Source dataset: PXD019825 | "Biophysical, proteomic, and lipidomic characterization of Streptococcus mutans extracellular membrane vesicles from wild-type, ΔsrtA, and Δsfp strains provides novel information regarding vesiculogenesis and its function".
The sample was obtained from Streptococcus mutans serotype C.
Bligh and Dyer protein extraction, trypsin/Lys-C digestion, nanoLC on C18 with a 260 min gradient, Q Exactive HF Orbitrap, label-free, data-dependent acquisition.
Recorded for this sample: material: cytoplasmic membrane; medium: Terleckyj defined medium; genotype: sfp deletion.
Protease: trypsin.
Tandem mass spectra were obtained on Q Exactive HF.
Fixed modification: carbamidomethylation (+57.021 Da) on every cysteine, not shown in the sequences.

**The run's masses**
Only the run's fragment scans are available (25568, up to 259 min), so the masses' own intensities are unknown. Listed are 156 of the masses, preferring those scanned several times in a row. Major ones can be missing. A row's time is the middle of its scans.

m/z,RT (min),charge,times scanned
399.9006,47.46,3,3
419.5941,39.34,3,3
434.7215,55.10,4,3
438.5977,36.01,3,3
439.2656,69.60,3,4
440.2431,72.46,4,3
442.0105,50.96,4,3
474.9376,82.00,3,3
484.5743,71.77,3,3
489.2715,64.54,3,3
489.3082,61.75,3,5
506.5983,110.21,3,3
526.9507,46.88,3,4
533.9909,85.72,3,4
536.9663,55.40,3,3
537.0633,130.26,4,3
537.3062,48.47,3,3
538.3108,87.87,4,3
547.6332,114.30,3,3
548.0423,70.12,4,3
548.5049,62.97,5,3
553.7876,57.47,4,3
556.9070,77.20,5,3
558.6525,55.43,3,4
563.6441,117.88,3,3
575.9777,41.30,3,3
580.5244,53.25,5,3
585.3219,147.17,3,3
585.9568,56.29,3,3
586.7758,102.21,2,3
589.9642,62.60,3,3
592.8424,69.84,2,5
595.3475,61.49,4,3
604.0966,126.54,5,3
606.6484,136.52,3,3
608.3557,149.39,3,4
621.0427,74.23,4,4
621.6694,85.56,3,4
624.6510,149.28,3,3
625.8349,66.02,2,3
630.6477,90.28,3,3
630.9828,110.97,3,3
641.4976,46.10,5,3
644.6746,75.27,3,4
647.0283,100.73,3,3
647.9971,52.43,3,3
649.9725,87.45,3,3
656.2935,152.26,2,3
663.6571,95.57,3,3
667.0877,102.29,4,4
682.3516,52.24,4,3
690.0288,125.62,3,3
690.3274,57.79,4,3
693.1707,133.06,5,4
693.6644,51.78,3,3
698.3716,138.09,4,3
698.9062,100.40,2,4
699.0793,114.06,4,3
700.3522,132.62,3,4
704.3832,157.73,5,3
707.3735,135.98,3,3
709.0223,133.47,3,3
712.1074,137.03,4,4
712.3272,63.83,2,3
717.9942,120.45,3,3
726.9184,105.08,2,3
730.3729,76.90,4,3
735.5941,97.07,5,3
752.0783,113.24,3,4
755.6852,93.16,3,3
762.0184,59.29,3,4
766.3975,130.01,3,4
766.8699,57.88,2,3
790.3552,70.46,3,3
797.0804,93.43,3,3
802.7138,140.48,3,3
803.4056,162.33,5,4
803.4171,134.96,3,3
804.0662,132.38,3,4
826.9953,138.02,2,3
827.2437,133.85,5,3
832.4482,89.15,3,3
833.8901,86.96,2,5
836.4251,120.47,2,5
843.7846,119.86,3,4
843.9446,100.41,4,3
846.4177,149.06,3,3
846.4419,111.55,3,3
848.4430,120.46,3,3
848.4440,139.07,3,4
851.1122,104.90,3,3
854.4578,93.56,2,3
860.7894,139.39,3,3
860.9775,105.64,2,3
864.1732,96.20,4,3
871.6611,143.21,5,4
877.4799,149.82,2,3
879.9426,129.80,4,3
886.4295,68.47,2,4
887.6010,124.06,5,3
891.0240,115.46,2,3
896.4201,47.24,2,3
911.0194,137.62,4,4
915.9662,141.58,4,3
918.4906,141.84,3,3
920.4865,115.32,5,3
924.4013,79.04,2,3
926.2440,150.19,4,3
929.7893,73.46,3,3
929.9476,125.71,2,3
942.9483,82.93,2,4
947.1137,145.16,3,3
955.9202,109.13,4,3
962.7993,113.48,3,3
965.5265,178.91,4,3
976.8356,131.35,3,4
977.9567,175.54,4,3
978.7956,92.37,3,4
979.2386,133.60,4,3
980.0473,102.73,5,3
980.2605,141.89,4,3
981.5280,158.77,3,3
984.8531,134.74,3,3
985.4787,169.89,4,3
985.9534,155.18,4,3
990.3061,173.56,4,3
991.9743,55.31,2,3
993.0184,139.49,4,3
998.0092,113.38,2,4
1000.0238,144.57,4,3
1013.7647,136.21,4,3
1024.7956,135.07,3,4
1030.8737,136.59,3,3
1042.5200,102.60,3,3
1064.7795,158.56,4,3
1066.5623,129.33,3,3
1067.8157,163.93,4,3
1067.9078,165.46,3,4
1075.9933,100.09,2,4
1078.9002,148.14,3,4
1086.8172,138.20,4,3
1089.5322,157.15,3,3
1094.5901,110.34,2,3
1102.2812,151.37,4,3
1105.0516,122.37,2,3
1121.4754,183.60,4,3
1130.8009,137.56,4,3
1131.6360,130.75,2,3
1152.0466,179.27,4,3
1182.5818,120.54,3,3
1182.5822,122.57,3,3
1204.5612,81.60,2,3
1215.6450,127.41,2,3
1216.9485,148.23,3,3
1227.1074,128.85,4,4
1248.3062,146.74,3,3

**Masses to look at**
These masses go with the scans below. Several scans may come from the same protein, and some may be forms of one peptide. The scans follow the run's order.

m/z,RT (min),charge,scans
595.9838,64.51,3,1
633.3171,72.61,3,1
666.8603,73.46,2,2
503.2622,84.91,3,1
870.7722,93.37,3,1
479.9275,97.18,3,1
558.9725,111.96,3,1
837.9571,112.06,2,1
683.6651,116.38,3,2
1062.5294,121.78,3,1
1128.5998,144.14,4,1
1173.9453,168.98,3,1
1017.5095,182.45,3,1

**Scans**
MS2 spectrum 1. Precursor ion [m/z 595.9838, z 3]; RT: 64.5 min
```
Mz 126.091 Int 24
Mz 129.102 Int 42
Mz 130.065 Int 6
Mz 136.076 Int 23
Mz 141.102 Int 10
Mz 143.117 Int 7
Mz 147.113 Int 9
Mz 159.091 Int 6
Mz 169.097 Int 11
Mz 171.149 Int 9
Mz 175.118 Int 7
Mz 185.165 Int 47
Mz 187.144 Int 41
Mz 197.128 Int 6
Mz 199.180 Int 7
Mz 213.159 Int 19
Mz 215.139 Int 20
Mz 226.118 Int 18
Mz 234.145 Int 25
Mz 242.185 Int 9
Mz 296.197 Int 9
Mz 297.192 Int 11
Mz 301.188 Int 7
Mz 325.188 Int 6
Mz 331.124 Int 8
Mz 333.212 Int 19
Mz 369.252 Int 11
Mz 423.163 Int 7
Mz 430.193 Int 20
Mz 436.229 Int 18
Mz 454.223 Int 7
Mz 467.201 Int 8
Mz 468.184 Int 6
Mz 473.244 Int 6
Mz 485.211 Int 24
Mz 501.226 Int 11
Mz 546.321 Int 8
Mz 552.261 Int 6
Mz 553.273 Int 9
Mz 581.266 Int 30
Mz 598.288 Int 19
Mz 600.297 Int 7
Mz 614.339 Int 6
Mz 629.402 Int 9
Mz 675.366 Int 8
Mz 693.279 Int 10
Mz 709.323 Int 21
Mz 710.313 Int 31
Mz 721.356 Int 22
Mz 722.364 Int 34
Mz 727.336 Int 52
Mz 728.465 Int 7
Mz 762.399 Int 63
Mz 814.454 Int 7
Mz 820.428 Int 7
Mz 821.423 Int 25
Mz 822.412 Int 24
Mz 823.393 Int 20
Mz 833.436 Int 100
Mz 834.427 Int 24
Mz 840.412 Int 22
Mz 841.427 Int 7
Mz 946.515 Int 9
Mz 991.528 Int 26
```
Plausible peptides: {"QQNNIELIASENVVSK": "99%"}
From: Serine hydroxymethyltransferase (glyA, Q8DU67)
Assigned peaks: 147.113 is y1, 234.145 is y2, 333.212 is y3, 546.321 is y5, 675.366 is y6, 762.399 is y7, 833.436 is y8, 946.515 is y9, 485.211 is b4, 598.288 is b5, 727.336 is b6, 840.412 is b7, 129.102 is y1-H2O, 820.428 is y15-H2O^2+, 467.201 is b4-H2O, 468.184 is b4-NH3, 581.266 is b5-NH3, 709.323 is b6-H2O, 710.313 is b6-NH3, 822.412 is b7-H2O, 823.393 is b7-NH3, 331.124 is internal-SEN, 430.193 is internal-SENV

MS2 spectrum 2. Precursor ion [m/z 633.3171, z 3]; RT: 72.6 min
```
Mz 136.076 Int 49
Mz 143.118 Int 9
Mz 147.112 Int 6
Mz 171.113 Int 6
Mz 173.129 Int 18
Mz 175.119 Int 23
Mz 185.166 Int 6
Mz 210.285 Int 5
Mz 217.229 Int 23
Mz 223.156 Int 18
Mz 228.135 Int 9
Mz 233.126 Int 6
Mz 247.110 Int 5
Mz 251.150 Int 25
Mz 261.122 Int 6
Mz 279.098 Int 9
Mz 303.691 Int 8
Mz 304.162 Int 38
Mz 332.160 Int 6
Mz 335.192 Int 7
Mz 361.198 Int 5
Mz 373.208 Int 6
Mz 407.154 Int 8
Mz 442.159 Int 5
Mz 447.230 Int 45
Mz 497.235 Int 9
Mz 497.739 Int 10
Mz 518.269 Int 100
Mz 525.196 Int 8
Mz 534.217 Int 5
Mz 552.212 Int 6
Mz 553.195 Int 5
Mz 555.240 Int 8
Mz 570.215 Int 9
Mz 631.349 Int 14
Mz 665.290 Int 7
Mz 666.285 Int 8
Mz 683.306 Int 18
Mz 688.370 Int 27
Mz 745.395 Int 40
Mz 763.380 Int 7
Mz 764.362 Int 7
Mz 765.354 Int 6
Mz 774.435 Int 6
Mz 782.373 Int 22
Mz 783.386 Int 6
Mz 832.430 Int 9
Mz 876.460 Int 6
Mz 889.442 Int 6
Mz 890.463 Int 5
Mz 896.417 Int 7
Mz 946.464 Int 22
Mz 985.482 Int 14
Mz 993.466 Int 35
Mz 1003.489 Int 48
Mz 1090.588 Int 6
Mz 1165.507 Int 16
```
Plausible peptides: {"QYDYIVIGGGSGGIASANR": "99%"}
From: Glutathione reductase (gorA, A0AAX1K4L9)
Assigned peaks: 175.119 is y1, 447.230 is y4, 518.269 is y5, 631.349 is y6, 688.370 is y7, 745.395 is y8, 373.208 is y8^2+, 832.430 is y9, 889.442 is y10, 946.464 is y11, 1003.489 is y12, 407.154 is b3, 570.215 is b4, 683.306 is b5, 782.373 is b6, 985.482 is y12-H2O, 552.212 is b4-H2O, 553.195 is b4-NH3, 665.290 is b5-H2O, 666.285 is b5-NH3, 764.362 is b6-H2O, 765.354 is b6-NH3, 143.118 is internal-IG-CO, 171.113 is internal-IG, 228.135 is internal-IGG, 279.098 is internal-YD, 442.159 is internal-YDY, 555.240 is internal-YDYI, 136.076 is imm Y

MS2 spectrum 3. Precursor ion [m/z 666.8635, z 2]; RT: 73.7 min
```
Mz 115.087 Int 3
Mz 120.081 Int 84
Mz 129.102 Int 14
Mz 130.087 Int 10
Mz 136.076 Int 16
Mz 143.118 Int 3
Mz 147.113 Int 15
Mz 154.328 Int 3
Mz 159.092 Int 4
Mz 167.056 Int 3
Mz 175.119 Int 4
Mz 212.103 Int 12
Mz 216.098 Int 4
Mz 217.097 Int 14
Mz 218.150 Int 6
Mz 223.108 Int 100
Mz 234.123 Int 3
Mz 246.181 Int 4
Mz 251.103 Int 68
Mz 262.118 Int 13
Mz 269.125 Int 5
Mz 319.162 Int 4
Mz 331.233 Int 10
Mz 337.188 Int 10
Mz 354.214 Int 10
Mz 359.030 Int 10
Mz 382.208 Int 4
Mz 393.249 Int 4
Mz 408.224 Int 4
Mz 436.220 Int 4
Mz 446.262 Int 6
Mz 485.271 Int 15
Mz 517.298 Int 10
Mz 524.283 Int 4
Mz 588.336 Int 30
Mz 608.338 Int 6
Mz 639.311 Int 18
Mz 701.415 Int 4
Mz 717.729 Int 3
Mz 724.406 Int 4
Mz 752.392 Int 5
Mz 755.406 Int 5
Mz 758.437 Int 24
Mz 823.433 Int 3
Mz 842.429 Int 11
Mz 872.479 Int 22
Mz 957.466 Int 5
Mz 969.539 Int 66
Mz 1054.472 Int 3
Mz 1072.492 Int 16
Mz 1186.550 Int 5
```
Plausible peptides: {"SYLPNGLAADLAK": "99%"}
From: Glucosamine-6-phosphate deaminase (nagB, Q8DV70)
Assigned peaks: 147.113 is y1, 218.150 is y2, 331.233 is y3, 446.262 is y4, 517.298 is y5, 588.336 is y6, 701.415 is y7, 758.437 is y8, 872.479 is y9, 969.539 is y10, 485.271 is y10^2+, 251.103 is b2, 129.102 is y1-H2O, 130.087 is y1-NH3, 223.108 is a2, 212.103 is internal-PN, 269.125 is internal-PNG, 382.208 is internal-LPNG, 524.283 is internal-PNGLAA, 136.076 is imm Y

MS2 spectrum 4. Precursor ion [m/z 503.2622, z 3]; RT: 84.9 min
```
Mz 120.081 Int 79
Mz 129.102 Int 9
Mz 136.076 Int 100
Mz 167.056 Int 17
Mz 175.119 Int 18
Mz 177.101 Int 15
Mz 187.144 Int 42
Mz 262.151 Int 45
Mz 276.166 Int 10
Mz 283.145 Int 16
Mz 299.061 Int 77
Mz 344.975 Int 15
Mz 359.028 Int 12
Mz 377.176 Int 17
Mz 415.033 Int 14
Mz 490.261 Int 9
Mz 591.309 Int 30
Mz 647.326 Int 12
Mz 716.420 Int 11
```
Plausible peptides: {"GFNLEVTGVTLDSR": "90%"}
From: Glutathione reductase (gorA, A0AAX1K4L9)
Assigned peaks: 175.119 is y1, 262.151 is y2, 377.176 is y3, 490.261 is y4, 591.309 is y5, 177.101 is a2, 120.081 is imm F

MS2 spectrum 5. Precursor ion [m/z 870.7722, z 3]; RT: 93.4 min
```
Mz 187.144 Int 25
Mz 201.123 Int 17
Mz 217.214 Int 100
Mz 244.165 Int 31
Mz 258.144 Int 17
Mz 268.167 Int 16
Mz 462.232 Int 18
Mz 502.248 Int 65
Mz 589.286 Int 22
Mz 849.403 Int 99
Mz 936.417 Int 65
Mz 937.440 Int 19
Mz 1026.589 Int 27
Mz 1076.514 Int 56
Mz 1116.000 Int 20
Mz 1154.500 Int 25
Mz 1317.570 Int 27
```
Plausible peptides: {"LKEISVQDLPGIYSMSPYSPEEK": "90%"}
From: Ferrous iron transport protein B (feoB, Q8DVC3)
Assigned peaks: 502.248 is y4, 589.286 is y5, 849.403 is y7, 936.417 is y8, 1154.500 is y10, 1317.570 is y11, 1026.589 is b9, 258.144 is y2-H2O, 201.123 is internal-IS, 268.167 is internal-LPG

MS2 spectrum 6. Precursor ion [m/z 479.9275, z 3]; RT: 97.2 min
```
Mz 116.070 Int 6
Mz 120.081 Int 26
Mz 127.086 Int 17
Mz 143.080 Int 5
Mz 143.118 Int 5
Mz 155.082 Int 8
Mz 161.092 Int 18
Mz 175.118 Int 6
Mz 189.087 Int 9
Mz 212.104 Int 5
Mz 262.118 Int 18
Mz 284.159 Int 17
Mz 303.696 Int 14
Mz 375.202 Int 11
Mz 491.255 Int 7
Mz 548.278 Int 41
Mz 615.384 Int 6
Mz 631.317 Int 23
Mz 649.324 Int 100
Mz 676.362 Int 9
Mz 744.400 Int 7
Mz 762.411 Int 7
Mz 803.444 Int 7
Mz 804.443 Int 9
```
Plausible peptides: {"TSLFNLLTGTSQR": "99%"}
From: Ferrous iron transport protein B (feoB, Q8DVC3)
Assigned peaks: 175.118 is y1, 491.255 is y4, 548.278 is y5, 649.324 is y6, 762.411 is y7, 189.087 is b2, 676.362 is b6, 631.317 is y6-H2O, 744.400 is y7-H2O, 284.159 is b3-H2O, 161.092 is a2, 262.118 is internal-FN, 375.202 is internal-LFN, 120.081 is imm F

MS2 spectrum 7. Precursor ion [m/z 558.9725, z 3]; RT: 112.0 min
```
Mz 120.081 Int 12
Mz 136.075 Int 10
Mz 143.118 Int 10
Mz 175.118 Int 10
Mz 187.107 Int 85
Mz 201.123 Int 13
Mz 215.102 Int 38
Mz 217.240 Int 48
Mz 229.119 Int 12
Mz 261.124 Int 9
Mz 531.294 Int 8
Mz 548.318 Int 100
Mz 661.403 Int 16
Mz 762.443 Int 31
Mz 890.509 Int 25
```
Plausible peptides: {"DVLDLTQQTLPYLR": "90%"}
From: Sensor protein LytS (lytS, Q8DVB6)
Assigned peaks: 175.118 is y1, 548.318 is y4, 661.403 is y5, 762.443 is y6, 890.509 is y7, 215.102 is b2, 531.294 is y4-NH3, 187.107 is a2, 201.123 is internal-LD-CO, 229.119 is internal-LD, 261.124 is internal-PY, 136.075 is imm Y

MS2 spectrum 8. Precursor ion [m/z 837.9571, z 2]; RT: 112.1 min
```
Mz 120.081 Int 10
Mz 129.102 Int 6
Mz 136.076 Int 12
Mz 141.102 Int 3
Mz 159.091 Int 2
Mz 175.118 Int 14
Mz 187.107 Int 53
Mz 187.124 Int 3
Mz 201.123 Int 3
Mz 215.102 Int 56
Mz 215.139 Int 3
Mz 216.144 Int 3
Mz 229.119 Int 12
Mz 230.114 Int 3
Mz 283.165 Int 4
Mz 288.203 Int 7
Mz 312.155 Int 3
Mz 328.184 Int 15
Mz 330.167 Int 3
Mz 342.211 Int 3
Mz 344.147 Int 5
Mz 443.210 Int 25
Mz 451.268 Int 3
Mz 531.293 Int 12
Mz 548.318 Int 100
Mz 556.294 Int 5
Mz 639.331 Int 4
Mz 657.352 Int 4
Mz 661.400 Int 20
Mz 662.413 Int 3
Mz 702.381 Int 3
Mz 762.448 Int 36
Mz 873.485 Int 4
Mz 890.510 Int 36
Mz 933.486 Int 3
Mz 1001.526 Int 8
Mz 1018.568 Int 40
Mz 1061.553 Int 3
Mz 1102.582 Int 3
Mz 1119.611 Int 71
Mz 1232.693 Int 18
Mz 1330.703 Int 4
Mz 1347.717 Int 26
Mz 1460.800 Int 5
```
Same neutral mass as scan 7, in a different charge state and at about the same time. The peaks in common include scan 7's b2, y1, y4, y5, y6 and y7.
Plausible peptides: {"DVLDLTQQTLPYLR": "99%"}
From: Sensor protein LytS (lytS, Q8DVB6)
Assigned peaks: 175.118 is y1, 288.203 is y2, 451.268 is y3, 548.318 is y4, 661.400 is y5, 762.448 is y6, 890.510 is y7, 1018.568 is y8, 1119.611 is y9, 1232.693 is y10, 1347.717 is y11, 1460.800 is y12, 215.102 is b2, 328.184 is b3, 443.210 is b4, 556.294 is b5, 657.352 is b6, 531.293 is y4-NH3, 873.485 is y7-NH3, 1001.526 is y8-NH3, 1102.582 is y9-NH3, 1330.703 is y11-NH3, 639.331 is b6-H2O, 187.107 is a2, 201.123 is internal-LD-CO, 215.139 is internal-LT, 229.119 is internal-LD, 230.114 is internal-TQ, 312.155 is internal-DLT-H2O, 330.167 is internal-DLT, 136.076 is imm Y

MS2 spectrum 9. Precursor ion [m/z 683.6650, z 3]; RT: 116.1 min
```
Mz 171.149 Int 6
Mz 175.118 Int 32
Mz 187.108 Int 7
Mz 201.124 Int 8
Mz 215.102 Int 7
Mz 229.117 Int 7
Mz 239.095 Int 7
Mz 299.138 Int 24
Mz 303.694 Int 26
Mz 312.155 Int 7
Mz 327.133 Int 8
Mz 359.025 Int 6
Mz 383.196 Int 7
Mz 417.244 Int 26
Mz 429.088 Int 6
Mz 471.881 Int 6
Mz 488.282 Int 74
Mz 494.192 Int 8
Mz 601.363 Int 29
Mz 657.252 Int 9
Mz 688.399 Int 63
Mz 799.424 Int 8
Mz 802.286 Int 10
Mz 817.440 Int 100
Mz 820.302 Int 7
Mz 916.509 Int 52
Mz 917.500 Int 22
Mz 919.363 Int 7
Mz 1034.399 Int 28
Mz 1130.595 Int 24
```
Plausible peptides: {"YYGGTDYVDVVESLAIER": "99%"}
From: Serine hydroxymethyltransferase (glyA, Q8DU67)
Assigned peaks: 175.118 is y1, 417.244 is y3, 488.282 is y4, 601.363 is y5, 688.399 is y6, 817.440 is y7, 916.509 is y8, 1130.595 is y10, 327.133 is b2, 657.252 is b6, 820.302 is b7, 1034.399 is b9, 799.424 is y7-H2O, 299.138 is a2, 187.108 is internal-VD-CO, 201.124 is internal-SL, 215.102 is internal-VD, 229.117 is internal-VE

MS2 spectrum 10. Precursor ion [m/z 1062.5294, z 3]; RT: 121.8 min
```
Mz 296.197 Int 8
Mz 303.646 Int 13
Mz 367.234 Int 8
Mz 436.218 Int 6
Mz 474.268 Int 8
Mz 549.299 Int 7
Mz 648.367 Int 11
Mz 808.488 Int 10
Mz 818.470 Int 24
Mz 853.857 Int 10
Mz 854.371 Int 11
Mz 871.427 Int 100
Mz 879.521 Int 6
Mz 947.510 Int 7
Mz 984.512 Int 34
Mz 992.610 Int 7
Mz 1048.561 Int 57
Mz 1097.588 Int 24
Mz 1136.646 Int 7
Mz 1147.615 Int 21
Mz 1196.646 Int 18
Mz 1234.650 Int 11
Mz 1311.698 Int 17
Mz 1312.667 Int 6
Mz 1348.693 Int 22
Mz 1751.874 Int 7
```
Plausible peptides: no peptide assigned
Some peaks fit a peptide that may have been co-isolated: IKVGEPAIAIGSPLGSDYANSVTEGIVSSLSR/3 at m/z 1063.24, with 549.299 is y5, 648.367 is y6, 808.488 is b8, 818.470 is y8, 947.510 is y9, 992.610 is b10, 1048.561 is y10

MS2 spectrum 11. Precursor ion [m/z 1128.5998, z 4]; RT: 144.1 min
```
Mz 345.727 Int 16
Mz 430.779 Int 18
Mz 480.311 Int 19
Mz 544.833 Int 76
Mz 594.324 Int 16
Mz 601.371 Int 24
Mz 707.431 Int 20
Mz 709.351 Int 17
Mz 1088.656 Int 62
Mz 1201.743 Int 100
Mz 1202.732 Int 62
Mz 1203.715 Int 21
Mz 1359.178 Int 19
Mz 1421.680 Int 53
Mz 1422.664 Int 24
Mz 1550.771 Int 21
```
Plausible peptides: unknown

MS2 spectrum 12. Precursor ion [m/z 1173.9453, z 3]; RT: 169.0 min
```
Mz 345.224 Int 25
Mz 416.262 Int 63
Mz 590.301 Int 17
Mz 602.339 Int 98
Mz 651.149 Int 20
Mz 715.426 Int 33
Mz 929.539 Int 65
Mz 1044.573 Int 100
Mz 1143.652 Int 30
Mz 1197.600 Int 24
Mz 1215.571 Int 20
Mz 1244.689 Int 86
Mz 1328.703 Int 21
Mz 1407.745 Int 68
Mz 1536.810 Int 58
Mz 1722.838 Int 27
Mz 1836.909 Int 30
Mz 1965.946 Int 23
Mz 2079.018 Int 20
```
Plausible peptides: {"EVIKNTDNSLTLILENGEEYTVDTLIWAIGR": "99%"}
From: Glutathione reductase (gorA, A0AAX1K4L9)
Assigned peaks: 345.224 is y3, 416.262 is y4, 602.339 is y5, 715.426 is y6, 929.539 is y8, 1044.573 is y9, 1143.652 is y10, 1244.689 is y11, 1407.745 is y12, 1536.810 is y13, 1722.838 is y15, 1836.909 is y16, 1965.946 is y17, 2079.018 is y18, 1328.703 is b12, 1197.600 is b11-H2O

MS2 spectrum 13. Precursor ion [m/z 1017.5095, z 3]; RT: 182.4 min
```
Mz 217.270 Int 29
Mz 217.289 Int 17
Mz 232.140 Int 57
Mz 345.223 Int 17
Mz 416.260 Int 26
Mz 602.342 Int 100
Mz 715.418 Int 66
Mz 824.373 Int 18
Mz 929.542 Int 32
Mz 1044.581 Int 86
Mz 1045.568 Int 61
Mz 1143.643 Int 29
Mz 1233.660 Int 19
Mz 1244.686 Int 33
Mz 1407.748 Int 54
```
Against scan 12, the neutral mass is about 469.31 Da lighter. Shared peaks include scan 12's y4, y5, y6, y8, y9, y10, y11 and y12.
Plausible peptides: {"NTDNSLTLILENGEEYTVDTLIWAIGR": "90%"}
From: Glutathione reductase (gorA, A0AAX1K4L9)
Assigned peaks: 232.140 is y2, 345.223 is y3, 416.260 is y4, 602.342 is y5, 715.418 is y6, 929.542 is y8, 1044.581 is y9, 1143.643 is y10, 1244.686 is y11, 1407.748 is y12

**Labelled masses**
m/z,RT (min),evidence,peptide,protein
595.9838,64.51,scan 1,QQNNIELIASENVVSK,glyA
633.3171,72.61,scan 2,QYDYIVIGGGSGGIASANR,gorA
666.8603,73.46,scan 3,SYLPNGLAADLAK,nagB
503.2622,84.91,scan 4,GFNLEVTGVTLDSR,gorA
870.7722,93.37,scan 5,LKEISVQDLPGIYSMSPYSPEEK,feoB
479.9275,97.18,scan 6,TSLFNLLTGTSQR,feoB
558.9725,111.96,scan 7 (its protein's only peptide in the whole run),DVLDLTQQTLPYLR,lytS (rests on one peptide)
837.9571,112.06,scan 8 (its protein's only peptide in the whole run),DVLDLTQQTLPYLR,lytS (rests on one peptide)
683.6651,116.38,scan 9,YYGGTDYVDVVESLAIER,glyA
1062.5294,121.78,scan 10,no label,-
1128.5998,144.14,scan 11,no label,-
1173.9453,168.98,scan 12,EVIKNTDNSLTLILENGEEYTVDTLIWAIGR,gorA
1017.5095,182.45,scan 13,NTDNSLTLILENGEEYTVDTLIWAIGR,gorA

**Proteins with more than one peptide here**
- Scans 1 and 9: 2 peptides of Serine hydroxymethyltransferase (glyA, Q8DU67). These scans cover residues 26-41 and 64-81 of its 420 residues.
- Scans 2, 4, 12 and 13: 4 peptides of Glutathione reductase (gorA, A0AAX1K4L9). These scans cover residues 4-22, 233-263 and 269-282 of its 450 residues.
- Scans 5 and 6: 2 peptides of Ferrous iron transport protein B (feoB, Q8DVC3). These scans cover residues 15-27 and 46-68 of its 716 residues.